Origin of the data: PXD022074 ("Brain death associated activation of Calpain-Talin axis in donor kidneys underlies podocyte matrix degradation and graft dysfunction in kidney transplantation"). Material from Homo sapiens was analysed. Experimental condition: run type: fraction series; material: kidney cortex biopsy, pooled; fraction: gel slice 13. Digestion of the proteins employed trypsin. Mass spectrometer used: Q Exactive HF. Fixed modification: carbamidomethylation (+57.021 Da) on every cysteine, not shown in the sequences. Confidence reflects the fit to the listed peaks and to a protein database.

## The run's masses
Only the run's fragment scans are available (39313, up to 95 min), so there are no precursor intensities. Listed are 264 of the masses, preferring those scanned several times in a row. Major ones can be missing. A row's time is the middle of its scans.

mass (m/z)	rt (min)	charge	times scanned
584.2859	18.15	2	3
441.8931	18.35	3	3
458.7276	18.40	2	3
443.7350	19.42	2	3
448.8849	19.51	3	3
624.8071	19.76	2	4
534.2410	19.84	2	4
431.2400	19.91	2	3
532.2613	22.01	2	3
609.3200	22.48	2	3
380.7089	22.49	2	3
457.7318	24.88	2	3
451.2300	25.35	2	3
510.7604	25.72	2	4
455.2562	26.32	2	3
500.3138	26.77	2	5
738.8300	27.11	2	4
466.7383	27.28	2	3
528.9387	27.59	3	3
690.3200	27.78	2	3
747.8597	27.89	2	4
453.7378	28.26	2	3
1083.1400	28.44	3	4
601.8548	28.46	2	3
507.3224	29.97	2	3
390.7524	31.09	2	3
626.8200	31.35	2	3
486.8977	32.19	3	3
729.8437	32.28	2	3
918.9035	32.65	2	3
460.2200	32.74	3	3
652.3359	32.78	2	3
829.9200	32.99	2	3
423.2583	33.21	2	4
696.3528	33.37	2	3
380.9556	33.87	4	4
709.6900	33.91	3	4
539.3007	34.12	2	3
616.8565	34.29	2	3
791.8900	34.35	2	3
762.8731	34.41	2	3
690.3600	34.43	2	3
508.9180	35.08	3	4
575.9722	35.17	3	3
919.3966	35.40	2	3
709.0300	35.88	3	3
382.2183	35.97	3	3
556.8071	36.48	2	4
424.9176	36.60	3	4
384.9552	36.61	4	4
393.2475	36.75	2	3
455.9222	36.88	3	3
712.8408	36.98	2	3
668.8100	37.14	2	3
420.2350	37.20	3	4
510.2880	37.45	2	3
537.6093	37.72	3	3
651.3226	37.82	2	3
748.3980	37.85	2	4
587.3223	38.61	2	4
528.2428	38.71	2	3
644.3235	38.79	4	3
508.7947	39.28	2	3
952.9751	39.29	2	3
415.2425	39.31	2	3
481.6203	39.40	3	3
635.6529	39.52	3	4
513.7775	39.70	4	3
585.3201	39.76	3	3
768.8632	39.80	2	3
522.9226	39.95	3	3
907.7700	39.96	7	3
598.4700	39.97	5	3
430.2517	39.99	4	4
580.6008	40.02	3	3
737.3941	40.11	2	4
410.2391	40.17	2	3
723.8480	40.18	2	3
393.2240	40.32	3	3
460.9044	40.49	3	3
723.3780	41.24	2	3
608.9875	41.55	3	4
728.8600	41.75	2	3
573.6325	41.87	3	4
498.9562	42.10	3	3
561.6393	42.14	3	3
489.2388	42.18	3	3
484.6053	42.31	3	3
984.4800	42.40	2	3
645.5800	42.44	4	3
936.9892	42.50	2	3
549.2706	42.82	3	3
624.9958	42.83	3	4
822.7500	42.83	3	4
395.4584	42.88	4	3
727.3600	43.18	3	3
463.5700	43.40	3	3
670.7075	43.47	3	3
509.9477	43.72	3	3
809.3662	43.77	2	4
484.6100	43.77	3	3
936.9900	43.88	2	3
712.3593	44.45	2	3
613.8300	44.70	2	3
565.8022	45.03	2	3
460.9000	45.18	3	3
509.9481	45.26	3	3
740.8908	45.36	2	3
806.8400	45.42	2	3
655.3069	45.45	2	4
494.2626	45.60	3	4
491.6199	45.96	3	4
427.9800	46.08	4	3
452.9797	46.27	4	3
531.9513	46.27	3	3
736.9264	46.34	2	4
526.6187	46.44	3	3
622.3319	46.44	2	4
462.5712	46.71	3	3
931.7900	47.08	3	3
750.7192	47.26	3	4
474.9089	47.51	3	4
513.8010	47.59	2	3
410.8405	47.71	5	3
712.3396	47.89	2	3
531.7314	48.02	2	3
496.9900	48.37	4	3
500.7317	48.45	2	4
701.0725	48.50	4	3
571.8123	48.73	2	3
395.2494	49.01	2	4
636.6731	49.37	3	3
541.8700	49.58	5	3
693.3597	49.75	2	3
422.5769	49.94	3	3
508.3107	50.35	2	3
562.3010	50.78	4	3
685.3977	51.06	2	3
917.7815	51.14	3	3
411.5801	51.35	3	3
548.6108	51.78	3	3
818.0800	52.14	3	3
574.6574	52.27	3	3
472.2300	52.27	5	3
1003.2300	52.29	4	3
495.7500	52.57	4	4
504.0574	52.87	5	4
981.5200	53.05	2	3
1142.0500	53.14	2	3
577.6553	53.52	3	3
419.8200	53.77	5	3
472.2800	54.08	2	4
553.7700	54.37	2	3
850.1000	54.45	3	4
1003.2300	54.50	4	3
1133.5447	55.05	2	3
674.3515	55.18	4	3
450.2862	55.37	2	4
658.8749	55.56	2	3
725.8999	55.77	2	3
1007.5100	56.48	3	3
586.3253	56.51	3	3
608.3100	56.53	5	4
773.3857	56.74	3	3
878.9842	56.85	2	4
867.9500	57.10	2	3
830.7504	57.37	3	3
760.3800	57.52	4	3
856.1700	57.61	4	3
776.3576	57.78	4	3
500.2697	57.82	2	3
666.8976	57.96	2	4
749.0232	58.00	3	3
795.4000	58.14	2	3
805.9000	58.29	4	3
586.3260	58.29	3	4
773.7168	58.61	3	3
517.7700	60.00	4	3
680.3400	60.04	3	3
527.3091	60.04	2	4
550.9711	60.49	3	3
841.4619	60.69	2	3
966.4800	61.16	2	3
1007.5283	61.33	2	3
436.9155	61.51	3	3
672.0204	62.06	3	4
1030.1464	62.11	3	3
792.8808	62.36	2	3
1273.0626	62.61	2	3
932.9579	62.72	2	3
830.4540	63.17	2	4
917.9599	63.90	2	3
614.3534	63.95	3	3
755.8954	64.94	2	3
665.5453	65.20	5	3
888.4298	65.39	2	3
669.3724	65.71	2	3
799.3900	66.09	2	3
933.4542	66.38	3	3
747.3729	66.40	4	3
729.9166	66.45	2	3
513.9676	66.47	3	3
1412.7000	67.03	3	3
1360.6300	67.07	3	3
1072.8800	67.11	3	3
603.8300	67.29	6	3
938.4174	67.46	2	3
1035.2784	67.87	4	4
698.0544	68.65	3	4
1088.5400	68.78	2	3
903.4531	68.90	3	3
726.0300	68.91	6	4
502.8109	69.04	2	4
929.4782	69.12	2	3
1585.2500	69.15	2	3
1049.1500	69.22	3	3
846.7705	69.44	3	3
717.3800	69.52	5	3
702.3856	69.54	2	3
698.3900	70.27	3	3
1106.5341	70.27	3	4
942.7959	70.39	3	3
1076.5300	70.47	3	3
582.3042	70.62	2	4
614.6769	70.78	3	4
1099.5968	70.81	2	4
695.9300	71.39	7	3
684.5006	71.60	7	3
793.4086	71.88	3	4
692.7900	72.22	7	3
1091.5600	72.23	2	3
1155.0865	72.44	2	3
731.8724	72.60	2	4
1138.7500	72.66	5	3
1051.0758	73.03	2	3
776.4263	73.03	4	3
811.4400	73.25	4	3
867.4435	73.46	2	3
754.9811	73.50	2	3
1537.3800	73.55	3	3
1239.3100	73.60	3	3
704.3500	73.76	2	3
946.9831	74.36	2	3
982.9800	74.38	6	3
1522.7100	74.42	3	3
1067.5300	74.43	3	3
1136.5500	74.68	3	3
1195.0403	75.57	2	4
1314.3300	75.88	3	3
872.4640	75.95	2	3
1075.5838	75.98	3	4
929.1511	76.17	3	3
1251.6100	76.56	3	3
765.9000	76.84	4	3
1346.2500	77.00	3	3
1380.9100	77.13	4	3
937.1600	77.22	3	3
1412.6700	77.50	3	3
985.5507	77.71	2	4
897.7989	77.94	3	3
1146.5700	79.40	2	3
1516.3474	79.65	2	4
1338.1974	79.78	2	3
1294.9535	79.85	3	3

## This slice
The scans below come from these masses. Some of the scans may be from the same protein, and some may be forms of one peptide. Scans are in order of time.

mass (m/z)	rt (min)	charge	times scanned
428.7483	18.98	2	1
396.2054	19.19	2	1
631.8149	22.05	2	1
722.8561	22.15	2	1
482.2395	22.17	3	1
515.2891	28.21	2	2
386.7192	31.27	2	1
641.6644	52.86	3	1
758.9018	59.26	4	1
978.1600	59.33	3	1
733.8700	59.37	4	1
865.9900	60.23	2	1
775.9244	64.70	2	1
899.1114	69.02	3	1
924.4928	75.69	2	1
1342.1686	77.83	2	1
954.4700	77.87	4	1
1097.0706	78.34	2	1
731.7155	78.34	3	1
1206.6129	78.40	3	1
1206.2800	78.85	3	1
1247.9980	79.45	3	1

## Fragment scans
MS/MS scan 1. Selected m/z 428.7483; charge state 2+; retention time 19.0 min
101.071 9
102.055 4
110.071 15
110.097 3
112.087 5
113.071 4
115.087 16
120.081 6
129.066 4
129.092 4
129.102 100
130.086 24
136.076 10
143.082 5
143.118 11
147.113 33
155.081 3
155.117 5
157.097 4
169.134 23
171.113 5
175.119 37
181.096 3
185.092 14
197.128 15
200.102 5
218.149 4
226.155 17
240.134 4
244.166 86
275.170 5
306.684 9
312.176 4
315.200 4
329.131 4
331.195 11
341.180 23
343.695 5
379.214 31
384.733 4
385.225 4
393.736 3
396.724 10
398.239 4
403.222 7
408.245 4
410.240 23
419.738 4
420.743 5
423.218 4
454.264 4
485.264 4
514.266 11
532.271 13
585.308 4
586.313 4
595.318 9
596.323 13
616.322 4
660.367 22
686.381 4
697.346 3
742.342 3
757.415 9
Interpretation: unknown

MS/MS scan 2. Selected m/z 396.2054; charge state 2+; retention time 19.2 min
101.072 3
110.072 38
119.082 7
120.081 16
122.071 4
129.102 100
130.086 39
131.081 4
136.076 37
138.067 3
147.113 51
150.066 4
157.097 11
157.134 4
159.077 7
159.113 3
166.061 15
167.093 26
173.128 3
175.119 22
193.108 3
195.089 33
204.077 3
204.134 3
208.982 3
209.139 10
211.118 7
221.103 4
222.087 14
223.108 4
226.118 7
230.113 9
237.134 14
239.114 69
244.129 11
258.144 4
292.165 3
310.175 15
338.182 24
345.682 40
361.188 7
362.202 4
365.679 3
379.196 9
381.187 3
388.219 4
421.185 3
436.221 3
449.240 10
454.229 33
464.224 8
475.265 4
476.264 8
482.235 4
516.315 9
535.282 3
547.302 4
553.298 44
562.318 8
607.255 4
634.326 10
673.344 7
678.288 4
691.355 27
Interpretation: THVGSYK
How sure: 0.99
Fragment assignments:
147.113,y_1
310.175,y_2
454.229,y_4
553.298,y_5
345.682,y_6++
239.114,b_2
338.182,b_3
482.235,b_5
129.102,y_1-H2O
130.086,y_1-NH3
292.165,y_2-H2O
379.196,y_3-H2O
436.221,y_4-H2O
535.282,y_5-H2O
221.103,b_2-H2O
464.224,b_5-H2O
211.118,a_2
157.097,int(VG)
209.139,int(HV-CO)
226.118,int(VGS-H2O)
237.134,int(HV)
244.129,int(VGS)
381.187,int(HVGS)
110.072,H immonium
136.076,Y immonium

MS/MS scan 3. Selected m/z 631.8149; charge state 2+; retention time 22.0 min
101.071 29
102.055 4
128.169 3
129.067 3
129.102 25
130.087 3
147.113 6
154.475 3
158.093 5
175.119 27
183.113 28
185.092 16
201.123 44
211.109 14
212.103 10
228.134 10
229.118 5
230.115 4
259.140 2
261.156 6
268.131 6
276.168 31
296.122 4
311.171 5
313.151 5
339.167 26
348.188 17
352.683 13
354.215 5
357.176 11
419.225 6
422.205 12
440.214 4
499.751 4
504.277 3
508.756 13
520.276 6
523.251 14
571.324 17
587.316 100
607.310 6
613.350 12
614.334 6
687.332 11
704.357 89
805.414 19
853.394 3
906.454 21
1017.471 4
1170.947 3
Interpretation: EVQTTPSTASNK
How sure: 0.99
Fragment assignments:
147.113,y_1
261.156,y_2
348.188,y_3
419.225,y_4
520.276,y_5
607.310,y_6
704.357,y_7
352.683,y_7++
805.414,y_8
906.454,y_9
229.118,b_2
357.176,b_3
129.102,y_1-H2O
130.087,y_1-NH3
687.332,y_7-NH3
508.756,y_10-H2O++
211.109,b_2-H2O
339.167,b_3-H2O
440.214,b_4-H2O
102.055,a_1
201.123,a_2
185.092,int(PS)
212.103,int(QT-H2O)
228.134,int(VQ)
230.115,int(QT)
101.071,Q immonium

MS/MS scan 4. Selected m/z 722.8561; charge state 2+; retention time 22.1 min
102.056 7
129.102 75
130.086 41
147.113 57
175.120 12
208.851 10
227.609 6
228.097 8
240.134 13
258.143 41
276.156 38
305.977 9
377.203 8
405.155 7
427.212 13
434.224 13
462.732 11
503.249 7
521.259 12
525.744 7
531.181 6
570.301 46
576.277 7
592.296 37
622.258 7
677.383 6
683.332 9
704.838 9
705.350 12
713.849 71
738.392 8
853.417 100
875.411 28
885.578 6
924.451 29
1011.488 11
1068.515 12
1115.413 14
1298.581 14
Interpretation: GGARVEPADASGTEK
How sure: 0.99
Fragment assignments:
147.113,y_1
276.156,y_2
377.203,y_3
434.224,y_4
521.259,y_5
592.296,y_6
875.411,y_9
570.301,b_6
738.392,b_8
853.417,b_9
427.212,b_9++
924.451,b_10
462.732,b_10++
1011.488,b_11
1068.515,b_12
129.102,y_1-H2O
130.086,y_1-NH3
258.143,y_2-H2O
503.249,y_5-H2O
576.277,b_13-H2O++
713.849,prec-H2O++
102.056,E immonium

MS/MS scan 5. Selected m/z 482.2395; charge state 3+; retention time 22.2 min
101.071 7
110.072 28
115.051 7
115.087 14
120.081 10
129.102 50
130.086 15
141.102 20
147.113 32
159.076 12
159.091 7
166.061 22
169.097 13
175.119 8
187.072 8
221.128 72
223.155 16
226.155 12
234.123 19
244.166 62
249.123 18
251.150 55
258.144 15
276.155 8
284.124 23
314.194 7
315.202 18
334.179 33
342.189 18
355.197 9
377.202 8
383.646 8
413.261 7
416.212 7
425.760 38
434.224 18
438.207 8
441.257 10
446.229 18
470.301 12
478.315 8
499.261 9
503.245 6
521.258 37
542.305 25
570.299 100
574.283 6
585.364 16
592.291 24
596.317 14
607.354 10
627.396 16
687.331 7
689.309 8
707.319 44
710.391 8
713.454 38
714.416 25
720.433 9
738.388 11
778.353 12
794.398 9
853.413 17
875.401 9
Same neutral mass as scan 4, at another charge and at about the same time. The peaks in common include that scan's b_9, y_1, y_2, y_3, y_4, y_5, y_6 and y_9.
Interpretation: GGARVEPADASGTEK
How sure: 0.99
Fragment assignments:
147.113,y_1
276.155,y_2
377.202,y_3
434.224,y_4
521.258,y_5
592.291,y_6
707.319,y_7
778.353,y_8
875.401,y_9
438.207,y_9++
115.051,b_2
342.189,b_4
441.257,b_5
221.128,b_5++
570.299,b_6
334.179,b_7++
738.388,b_8
853.413,b_9
129.102,y_1-H2O
130.086,y_1-NH3
258.144,y_2-H2O
416.212,y_4-H2O
503.245,y_5-H2O
574.283,y_6-H2O
689.309,y_7-H2O
314.194,a_4
413.261,a_5
542.305,a_6
710.391,a_8
141.102,int(PA-CO)
159.076,int(AS)
169.097,int(PA)
187.072,int(AD)
284.124,int(PAD)

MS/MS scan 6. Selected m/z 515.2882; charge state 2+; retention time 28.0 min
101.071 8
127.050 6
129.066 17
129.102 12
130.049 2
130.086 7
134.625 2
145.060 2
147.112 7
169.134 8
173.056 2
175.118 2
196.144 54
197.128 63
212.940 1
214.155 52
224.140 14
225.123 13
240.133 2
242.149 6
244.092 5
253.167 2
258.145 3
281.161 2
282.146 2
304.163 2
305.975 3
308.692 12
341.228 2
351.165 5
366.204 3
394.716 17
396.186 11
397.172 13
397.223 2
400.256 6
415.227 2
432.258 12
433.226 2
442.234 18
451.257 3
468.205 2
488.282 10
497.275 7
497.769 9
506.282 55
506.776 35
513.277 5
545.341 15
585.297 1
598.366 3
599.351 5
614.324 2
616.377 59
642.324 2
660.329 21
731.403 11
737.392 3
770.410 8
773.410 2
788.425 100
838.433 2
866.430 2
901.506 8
Interpretation: QIGDALREK
How sure: 0.99
Fragment assignments:
147.112,y_1
432.258,y_3
545.341,y_4
616.377,y_5
308.692,y_5++
731.403,y_6
366.204,y_6++
788.425,y_7
394.716,y_7++
901.506,y_8
451.257,y_8++
242.149,b_2
442.234,b_8++
129.102,y_1-H2O
130.086,y_1-NH3
258.145,y_2-H2O
415.227,y_3-NH3
598.366,y_5-H2O
599.351,y_5-NH3
770.410,y_7-H2O
224.140,b_2-H2O
225.123,b_2-NH3
281.161,b_3-H2O
282.146,b_3-NH3
396.186,b_4-H2O
397.172,b_4-NH3
468.205,b_5-NH3
737.392,b_7-NH3
866.430,b_8-NH3
433.226,b_8-H2O++
101.071,a_1
214.155,a_2
506.282,prec-H2O++
506.776,prec-NH3++
145.060,int(GD-CO)
173.056,int(GD)
244.092,int(GDA)
341.228,int(ALR)

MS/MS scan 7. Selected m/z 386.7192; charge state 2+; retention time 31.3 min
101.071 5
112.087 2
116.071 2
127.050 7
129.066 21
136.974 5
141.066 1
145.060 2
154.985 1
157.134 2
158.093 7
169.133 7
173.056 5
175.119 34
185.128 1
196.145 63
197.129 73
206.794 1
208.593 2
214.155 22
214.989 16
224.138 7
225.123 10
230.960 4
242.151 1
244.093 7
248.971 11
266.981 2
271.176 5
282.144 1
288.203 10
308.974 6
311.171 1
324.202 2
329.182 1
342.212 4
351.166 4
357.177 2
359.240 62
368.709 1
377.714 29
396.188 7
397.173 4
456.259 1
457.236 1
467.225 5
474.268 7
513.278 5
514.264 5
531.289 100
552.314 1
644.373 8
Compared with scan 6, the neutral mass is about 257.14 Da lighter. Shared peaks include that scan's b_2. Shifted by that mass: scan 6's y_3 to 175.119 (y_1 here), y_4 to 288.203 (y_2 here), y_5 to 359.240 (y_3 here), y_6 to 474.268 (y_4 here), y_7 to 531.289 (y_5 here).
Interpretation: QIGDALR
How sure: 0.99
Fragment assignments:
175.119,y_1
288.203,y_2
359.240,y_3
474.268,y_4
531.289,y_5
644.373,y_6
242.151,b_2
158.093,y_1-NH3
342.212,y_3-NH3
456.259,y_4-H2O
457.236,y_4-NH3
513.278,y_5-H2O
514.264,y_5-NH3
224.138,b_2-H2O
225.123,b_2-NH3
282.144,b_3-NH3
396.188,b_4-H2O
397.173,b_4-NH3
467.225,b_5-H2O
101.071,a_1
214.155,a_2
271.176,a_3
377.714,prec-H2O++
145.060,int(GD-CO)
157.134,int(AL-CO)
173.056,int(GD)
185.128,int(AL)
244.093,int(GDA)
357.177,int(IGDA)
112.087,R-NH3 immonium

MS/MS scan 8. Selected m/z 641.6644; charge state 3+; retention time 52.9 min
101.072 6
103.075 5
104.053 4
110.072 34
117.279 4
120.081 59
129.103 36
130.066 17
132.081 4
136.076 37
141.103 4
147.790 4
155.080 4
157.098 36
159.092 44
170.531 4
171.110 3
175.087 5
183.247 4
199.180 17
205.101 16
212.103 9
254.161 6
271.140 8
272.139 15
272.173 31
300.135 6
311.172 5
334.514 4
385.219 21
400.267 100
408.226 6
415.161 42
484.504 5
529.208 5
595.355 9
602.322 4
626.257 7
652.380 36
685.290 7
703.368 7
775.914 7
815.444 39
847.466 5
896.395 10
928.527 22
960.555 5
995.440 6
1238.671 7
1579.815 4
Interpretation: VGNPW(ox)DPNVLYGPLHTK
How sure: 0.70
Could also be: other, 0.30
Fragment assignments:
385.219,y_3
595.355,y_5
652.380,y_6
815.444,y_7
408.226,y_7++
928.527,y_8
157.098,b_2
271.140,b_3
685.290,b_6
896.395,b_8
129.103,a_2
155.080,int(GP)
212.103,int(NP)
272.139,int(PW(ox)-CO)
300.135,int(PW(ox))
311.172,int(PNV)
415.161,int(PW(ox)D)
529.208,int(NPW(ox)D)
626.257,int(PW(ox)DPN)
110.072,H immonium
136.076,Y immonium
159.092,W immonium

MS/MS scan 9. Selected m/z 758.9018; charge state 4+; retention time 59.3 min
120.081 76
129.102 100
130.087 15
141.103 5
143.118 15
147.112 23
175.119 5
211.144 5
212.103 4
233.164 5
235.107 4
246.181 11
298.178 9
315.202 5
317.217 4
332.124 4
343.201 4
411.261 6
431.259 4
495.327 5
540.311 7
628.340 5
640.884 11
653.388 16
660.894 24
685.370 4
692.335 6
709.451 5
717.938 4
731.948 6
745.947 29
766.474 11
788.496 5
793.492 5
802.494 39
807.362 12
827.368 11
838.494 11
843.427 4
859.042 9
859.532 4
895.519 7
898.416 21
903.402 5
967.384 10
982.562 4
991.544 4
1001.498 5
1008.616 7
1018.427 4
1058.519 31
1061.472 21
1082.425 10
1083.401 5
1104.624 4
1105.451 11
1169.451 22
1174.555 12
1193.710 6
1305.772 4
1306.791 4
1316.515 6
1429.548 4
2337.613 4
Interpretation: GIKPVTLELGGKSPLIIFSDCDM(ox)NNAVK
How sure: 0.98
Fragment assignments:
147.112,y_1
246.181,y_2
317.217,y_3
431.259,y_4
692.335,y_6
807.362,y_7
967.384,y_8
1082.425,y_9
1169.451,y_10
1316.515,y_11
495.327,b_5
709.451,b_7
838.494,b_8
1008.616,b_10
1193.710,b_12
640.884,b_13++
745.947,b_15++
802.494,b_16++
859.042,b_17++
129.102,y_1-H2O
130.087,y_1-NH3
628.340,y_6-CH4SO
1018.427,y_9-CH4SO
1105.451,y_10-CH4SO
141.103,b_3-H2O++
793.492,b_16-H2O++
1104.624,b_21-H2O++
143.118,a_2
211.144,int(PL)
235.107,int(FS)
411.261,int(PVTL)
653.388,int(PVTLEL)
120.081,F immonium

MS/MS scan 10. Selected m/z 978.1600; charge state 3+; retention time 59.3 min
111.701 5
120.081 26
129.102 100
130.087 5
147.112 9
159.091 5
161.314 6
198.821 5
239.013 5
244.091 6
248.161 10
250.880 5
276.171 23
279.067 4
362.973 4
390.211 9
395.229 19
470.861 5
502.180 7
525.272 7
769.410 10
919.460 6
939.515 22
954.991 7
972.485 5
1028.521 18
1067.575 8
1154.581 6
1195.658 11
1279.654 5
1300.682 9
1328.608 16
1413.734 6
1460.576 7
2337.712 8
Interpretation: FKNEEEVFAWNNEVKQGLSSSIFTK picked at isotope +1
How sure: 0.98
Fragment assignments:
147.112,y_1
248.161,y_2
395.229,y_3
769.410,y_7
939.515,y_9
1067.575,y_10
1195.658,y_11
919.460,y_16++
954.991,y_17++
1028.521,y_18++
276.171,b_2
390.211,b_3
129.102,y_1-H2O
130.087,y_1-NH3
244.091,int(NE)
502.180,int(NEEE)
120.081,F immonium
159.091,W immonium

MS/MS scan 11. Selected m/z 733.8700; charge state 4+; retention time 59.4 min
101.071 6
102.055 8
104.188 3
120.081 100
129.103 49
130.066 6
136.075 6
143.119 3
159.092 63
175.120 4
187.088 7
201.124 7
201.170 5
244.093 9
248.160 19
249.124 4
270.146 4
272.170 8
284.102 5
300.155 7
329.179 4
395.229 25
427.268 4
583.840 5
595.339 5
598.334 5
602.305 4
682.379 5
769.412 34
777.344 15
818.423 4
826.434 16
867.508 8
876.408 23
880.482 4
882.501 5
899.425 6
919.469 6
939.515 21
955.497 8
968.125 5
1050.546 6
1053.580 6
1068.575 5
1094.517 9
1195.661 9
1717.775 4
Interpretation: FKNEEEVFAWNNEVKQGLSSSIFTK picked at isotope +1
How sure: 0.98
Fragment assignments:
248.160,y_2
395.229,y_3
595.339,y_5
682.379,y_6
769.412,y_7
882.501,y_8
939.515,y_9
1195.661,y_11
598.334,y_11++
826.434,y_15++
919.469,y_16++
777.344,b_6
876.408,b_7
1094.517,b_9
129.103,y_1-H2O
1050.546,y_10-NH3
201.124,int(LS)
244.093,int(NE)
249.124,int(FT)
427.268,int(KQGL)
101.071,Q immonium
102.055,E immonium
120.081,F immonium
159.092,W immonium

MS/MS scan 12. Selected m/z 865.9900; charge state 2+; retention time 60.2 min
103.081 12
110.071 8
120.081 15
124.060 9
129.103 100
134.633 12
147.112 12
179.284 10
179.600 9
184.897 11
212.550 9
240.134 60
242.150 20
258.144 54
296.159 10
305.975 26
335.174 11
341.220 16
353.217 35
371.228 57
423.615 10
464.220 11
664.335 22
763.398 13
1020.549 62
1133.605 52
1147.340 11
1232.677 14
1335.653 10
Interpretation: EKIQVLGSLVSLEMGK
How sure: 0.99
Fragment assignments:
147.112,y_1
335.174,y_3
464.220,y_4
664.335,y_6
763.398,y_7
1020.549,y_10
1133.605,y_11
1232.677,y_12
258.144,b_2
371.228,b_3
129.103,y_1-H2O
240.134,b_2-H2O
353.217,b_3-H2O
242.150,int(IQ)
341.220,int(IQV)

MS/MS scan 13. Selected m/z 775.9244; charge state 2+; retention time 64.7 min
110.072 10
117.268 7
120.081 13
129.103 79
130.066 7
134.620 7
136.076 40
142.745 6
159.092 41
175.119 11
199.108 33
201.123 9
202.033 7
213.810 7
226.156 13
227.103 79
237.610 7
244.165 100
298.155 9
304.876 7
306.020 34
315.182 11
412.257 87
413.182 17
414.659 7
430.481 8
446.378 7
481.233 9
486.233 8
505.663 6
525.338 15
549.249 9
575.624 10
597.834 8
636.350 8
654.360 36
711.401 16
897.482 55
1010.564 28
Interpretation: (+26)-EAWKIWADIPAPK
How sure: 0.90
Fragment assignments:
244.165,y_2
412.257,y_4
525.338,y_5
711.401,y_7
897.482,y_8
1010.564,y_9
227.103,b_2
413.182,b_3
654.360,b_5
129.103,y_1-H2O
226.156,y_2-H2O
636.350,b_5-H2O
199.108,a_2
315.182,int(WK)
486.233,int(IWAD)
159.092,W immonium

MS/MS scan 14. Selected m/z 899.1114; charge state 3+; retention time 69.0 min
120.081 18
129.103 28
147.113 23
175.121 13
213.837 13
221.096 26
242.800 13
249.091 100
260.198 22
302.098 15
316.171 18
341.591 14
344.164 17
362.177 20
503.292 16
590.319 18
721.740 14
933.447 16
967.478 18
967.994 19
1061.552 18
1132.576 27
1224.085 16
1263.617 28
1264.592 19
Interpretation: M(ox)TLADDVTLDDLIMAKDDLSGADIK
How sure: 0.90
Fragment assignments:
147.113,y_1
260.198,y_2
503.292,y_5
590.319,y_6
933.447,y_9
1061.552,y_10
1132.576,y_11
1263.617,y_12
967.478,y_18++
249.091,b_2
362.177,b_3
129.103,y_1-H2O
344.164,b_3-H2O
221.096,a_2
302.098,int(ADD)
316.171,int(IMA)

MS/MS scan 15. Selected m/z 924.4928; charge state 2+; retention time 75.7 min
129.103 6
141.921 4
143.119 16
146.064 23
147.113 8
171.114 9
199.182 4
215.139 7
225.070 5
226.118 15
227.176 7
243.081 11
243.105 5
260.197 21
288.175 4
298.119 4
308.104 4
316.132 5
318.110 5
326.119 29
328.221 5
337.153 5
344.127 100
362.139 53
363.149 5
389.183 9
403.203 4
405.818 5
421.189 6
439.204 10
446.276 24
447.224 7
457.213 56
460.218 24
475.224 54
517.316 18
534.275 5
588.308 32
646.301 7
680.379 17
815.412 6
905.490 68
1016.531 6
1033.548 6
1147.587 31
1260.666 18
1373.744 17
Interpretation: (ac)-MSTLLINQPQYAWLK
How sure: 0.99
Fragment assignments:
147.113,y_1
260.197,y_2
446.276,y_3
517.316,y_4
680.379,y_5
905.490,y_7
1033.548,y_8
1147.587,y_9
1260.666,y_10
1373.744,y_11
362.139,b_3
475.224,b_4
588.308,b_5
129.103,y_1-H2O
1016.531,y_8-NH3
243.081,b_2-H2O
344.127,b_3-H2O
457.213,b_4-H2O
146.064,a_1
199.182,int(LL-CO)
215.139,int(TL)
226.118,int(QP)
227.176,int(LL)
328.221,int(TLL)
389.183,int(PQY)
421.189,int(YAW)
460.218,int(PQYA)
534.275,int(YAWL)
646.301,int(PQYAW)

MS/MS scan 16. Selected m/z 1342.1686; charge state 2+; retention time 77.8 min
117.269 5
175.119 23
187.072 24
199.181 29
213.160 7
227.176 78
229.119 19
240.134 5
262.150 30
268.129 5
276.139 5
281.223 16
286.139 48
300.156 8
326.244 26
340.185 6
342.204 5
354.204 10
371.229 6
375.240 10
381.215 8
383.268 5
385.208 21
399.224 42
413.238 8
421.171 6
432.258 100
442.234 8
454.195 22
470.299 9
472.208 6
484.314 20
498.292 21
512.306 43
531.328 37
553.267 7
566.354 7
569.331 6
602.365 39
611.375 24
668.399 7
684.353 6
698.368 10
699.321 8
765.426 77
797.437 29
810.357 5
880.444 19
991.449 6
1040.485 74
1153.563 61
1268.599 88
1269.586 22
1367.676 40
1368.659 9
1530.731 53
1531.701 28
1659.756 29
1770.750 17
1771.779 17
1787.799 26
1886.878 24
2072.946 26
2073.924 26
Interpretation: ILVEGVGEVQEYVDICDYAVGLSR
How sure: 0.99
Fragment assignments:
175.119,y_1
262.150,y_2
375.240,y_3
432.258,y_4
531.328,y_5
602.365,y_6
765.426,y_7
880.444,y_8
1040.485,y_9
1153.563,y_10
1268.599,y_11
1367.676,y_12
1530.731,y_13
1659.756,y_14
1787.799,y_15
1886.878,y_16
2072.946,y_18
227.176,b_2
326.244,b_3
512.306,b_5
611.375,b_6
668.399,b_7
797.437,b_8
199.181,a_2
484.314,a_5
187.072,int(EG)
213.160,int(LV)
229.119,int(VE)
268.129,int(VEG-H2O)
286.139,int(VEG)
342.204,int(LVE)
385.208,int(VEGV)
399.224,int(LVEG)
421.171,int(QEY)

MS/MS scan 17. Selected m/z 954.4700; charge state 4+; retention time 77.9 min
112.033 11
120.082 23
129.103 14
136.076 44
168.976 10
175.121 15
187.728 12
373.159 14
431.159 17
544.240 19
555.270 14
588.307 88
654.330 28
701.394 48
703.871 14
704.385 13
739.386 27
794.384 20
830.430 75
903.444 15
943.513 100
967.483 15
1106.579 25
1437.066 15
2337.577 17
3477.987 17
Interpretation: no confident match

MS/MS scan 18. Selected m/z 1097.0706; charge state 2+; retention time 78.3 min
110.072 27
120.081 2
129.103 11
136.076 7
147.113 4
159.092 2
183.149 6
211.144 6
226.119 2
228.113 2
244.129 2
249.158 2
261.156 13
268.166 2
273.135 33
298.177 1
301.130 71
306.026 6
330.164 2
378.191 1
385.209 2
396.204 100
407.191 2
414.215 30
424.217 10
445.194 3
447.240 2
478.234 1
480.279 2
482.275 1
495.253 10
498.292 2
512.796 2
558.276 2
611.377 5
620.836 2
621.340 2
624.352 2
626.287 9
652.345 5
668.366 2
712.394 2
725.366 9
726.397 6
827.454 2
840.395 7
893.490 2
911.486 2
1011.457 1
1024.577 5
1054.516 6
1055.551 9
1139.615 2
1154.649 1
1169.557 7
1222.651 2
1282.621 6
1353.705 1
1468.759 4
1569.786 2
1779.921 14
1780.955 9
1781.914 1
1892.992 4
Interpretation: HYLPLSSILDTLDVMAYNK
How sure: 0.99
Fragment assignments:
147.113,y_1
261.156,y_2
424.217,y_3
495.253,y_4
626.287,y_5
725.366,y_6
840.395,y_7
1054.516,y_9
1169.557,y_10
1282.621,y_11
1569.786,y_14
1779.921,y_16
1892.992,y_17
301.130,b_2
414.215,b_3
624.352,b_5
911.486,b_8
1024.577,b_9
512.796,b_9++
1139.615,b_10
620.836,b_11++
1468.759,b_13
129.103,y_1-H2O
244.129,y_2-NH3
407.191,y_3-NH3
478.234,y_4-NH3
396.204,b_3-H2O
893.490,b_8-H2O
1222.651,b_11-H2O
668.366,b_12-H2O++
273.135,a_2
183.149,int(LP-CO)
211.144,int(LP)
298.177,int(PLS)
330.164,int(LDT)
385.209,int(PLSS)
445.194,int(DTLD)
498.292,int(PLSSI)
611.377,int(PLSSIL)
110.072,H immonium
136.076,Y immonium
621.340,b_11++ M+1

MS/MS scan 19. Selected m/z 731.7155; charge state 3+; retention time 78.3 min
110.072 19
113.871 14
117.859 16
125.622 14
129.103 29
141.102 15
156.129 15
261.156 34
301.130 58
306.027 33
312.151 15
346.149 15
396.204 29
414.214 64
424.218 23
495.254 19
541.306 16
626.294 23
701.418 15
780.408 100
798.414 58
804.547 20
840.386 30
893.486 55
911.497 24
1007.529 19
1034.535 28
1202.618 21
Same neutral mass as scan 18, at another charge and at about the same time. Recurring here: that scan's b_2, b_3, b_8, y_2, y_3, y_4, y_5 and y_7.
Interpretation: HYLPLSSILDTLDVMAYNK
How sure: 0.99
Fragment assignments:
261.156,y_2
424.218,y_3
495.254,y_4
626.294,y_5
840.386,y_7
301.130,b_2
414.214,b_3
798.414,b_7
911.497,b_8
129.103,y_1-H2O
396.204,b_3-H2O
780.408,b_7-H2O
893.486,b_8-H2O
110.072,H immonium

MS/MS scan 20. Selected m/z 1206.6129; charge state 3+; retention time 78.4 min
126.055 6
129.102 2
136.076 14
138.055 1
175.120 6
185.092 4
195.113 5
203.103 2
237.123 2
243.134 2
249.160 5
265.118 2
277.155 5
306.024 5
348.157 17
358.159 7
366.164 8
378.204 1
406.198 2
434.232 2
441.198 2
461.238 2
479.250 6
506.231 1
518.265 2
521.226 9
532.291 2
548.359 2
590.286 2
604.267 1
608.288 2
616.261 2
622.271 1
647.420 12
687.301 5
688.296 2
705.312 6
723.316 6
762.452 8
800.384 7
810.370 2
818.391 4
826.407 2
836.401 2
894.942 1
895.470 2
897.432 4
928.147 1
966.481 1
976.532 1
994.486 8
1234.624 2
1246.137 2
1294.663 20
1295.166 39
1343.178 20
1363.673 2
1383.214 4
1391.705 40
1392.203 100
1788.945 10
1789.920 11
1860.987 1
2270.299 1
Interpretation: TTYLEDLPPPPEYELAPSKLEEEVDDVFLIR
How sure: 0.99
Fragment assignments:
175.120,y_1
548.359,y_4
647.420,y_5
762.452,y_6
976.532,y_8
1234.624,y_10
1363.673,y_11
1788.945,y_15
1246.137,y_21++
1294.663,y_22++
1343.178,y_23++
1391.705,y_24++
203.103,b_2
366.164,b_3
479.250,b_4
608.288,b_5
723.316,b_6
836.401,b_7
1383.214,y_24-NH3++
185.092,b_2-H2O
348.157,b_3-H2O
461.238,b_4-H2O
590.286,b_5-H2O
705.312,b_6-H2O
818.391,b_7-H2O
195.113,int(PP)
237.123,int(TY-CO)
243.134,int(LE)
249.160,int(YL-CO)
265.118,int(TY)
277.155,int(YL)
358.159,int(LED)
378.204,int(TYL)
406.198,int(YLE)
521.226,int(YLED)
616.261,int(PPEYE)
136.076,Y immonium
1295.166,y_22++ M+1
1392.203,y_24++ M+1

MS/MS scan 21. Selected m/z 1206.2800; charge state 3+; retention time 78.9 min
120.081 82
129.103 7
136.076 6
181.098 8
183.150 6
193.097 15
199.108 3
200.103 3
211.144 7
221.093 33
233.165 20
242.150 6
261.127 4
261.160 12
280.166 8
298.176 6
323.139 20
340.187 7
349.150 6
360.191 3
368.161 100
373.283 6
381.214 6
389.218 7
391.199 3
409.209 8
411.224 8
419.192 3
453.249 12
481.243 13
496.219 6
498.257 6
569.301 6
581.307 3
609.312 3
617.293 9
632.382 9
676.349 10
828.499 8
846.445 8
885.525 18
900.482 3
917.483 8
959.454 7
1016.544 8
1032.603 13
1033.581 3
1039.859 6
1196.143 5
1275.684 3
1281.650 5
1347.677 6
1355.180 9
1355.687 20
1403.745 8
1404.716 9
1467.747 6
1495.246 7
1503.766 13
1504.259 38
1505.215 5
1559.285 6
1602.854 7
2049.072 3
Interpretation: IASPLEAPVFVAAPHSTFFDGIACVVAGLPSMVSR picked at isotope +3
How sure: 0.60
Could also be: other, 0.40
Fragment assignments:
676.349,y_6
846.445,y_8
917.483,y_9
1016.544,y_10
120.081,F immonium

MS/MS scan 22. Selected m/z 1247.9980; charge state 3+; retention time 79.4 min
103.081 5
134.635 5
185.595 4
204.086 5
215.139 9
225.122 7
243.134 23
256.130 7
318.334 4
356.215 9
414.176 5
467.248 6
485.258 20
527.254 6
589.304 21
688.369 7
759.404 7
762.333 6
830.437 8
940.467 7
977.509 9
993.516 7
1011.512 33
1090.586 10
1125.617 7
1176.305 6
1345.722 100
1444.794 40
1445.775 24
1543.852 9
Interpretation: (ac)-SLLELGGNNAIIAFEDADLSLVVPSALFAAVGTAGQR
How sure: 0.40
Could also be: other, 0.60
Fragment assignments:
589.304,y_6
688.369,y_7
759.404,y_8
830.437,y_9
977.509,y_10
1090.586,y_11
1345.722,y_14
1444.794,y_15
1543.852,y_16
243.134,b_2
356.215,b_3
485.258,b_4
940.467,b_9
1011.512,b_10
225.122,b_2-H2O
467.248,b_4-H2O
993.516,b_10-H2O
215.139,a_2

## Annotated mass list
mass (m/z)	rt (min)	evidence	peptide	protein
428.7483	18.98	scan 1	no label	-
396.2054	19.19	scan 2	THVGSYK	GRSF1
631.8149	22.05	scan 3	EVQTTPSTASNK	LPCAT2
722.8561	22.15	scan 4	GGARVEPADASGTEK	ALDH9A1
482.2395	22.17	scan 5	GGARVEPADASGTEK	ALDH9A1
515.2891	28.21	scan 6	QIGDALREK	ALDH7A1
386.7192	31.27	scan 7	QIGDALR	ALDH7A1 (or a close relative)
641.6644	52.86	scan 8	VGNPW(ox)DPNVLYGPLHTK (uncertain)	ALDH7A1, if the peptide is right
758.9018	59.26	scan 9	GIKPVTLELGGKSPLIIFSDCDM(ox)NNAVK	ALDH9A1
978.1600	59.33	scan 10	FKNEEEVFAWNNEVKQGLSSSIFTK picked at isotope +1	ALDH7A1
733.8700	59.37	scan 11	FKNEEEVFAWNNEVKQGLSSSIFTK picked at isotope +1	ALDH7A1
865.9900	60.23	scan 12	EKIQVLGSLVSLEMGK	ALDH7A1
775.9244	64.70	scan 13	(+26)-EAWKIWADIPAPK	ALDH7A1
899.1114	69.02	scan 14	M(ox)TLADDVTLDDLIMAKDDLSGADIK	PSMC1
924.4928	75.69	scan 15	(ac)-MSTLLINQPQYAWLK	ALDH7A1
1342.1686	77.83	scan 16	ILVEGVGEVQEYVDICDYAVGLSR	ALDH7A1
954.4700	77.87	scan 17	no label	-
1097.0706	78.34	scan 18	HYLPLSSILDTLDVMAYNK	HEXA
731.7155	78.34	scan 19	HYLPLSSILDTLDVMAYNK	HEXA
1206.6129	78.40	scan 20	TTYLEDLPPPPEYELAPSKLEEEVDDVFLIR	GRSF1
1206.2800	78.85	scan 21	IASPLEAPVFVAAPHSTFFDGIACVVAGLPSMVSR picked at isotope +3 (uncertain)	LPCAT2, if the peptide is right
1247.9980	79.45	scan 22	(ac)-SLLELGGNNAIIAFEDADLSLVVPSALFAAVGTAGQR (only a guess)	ALDH7A1, if the peptide is right

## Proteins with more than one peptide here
- Scans 2 and 20: 2 peptides of G-rich sequence factor 1 (GRSF1, Q12849). These scans cover residues 123-153 and 331-337 of its 480 residues.
- Scans 4, 5 and 9: 2 peptides of 4-trimethylaminobutyraldehyde dehydrogenase (ALDH9A1, P49189). These scans cover residues 16-30 and 247-274 of its 494 residues.
- Scans 6, 7, 10, 11, 12, 13, 15 and 16: 7 peptides of Alpha-aminoadipic semialdehyde dehydrogenase (ALDH7A1, P49419). These scans cover residues 29-43, 97-109, 116-162 and 438-462 of its 539 residues. 1 of the peptides could also come from a close relative. Scans 8 and 22 may belong here too.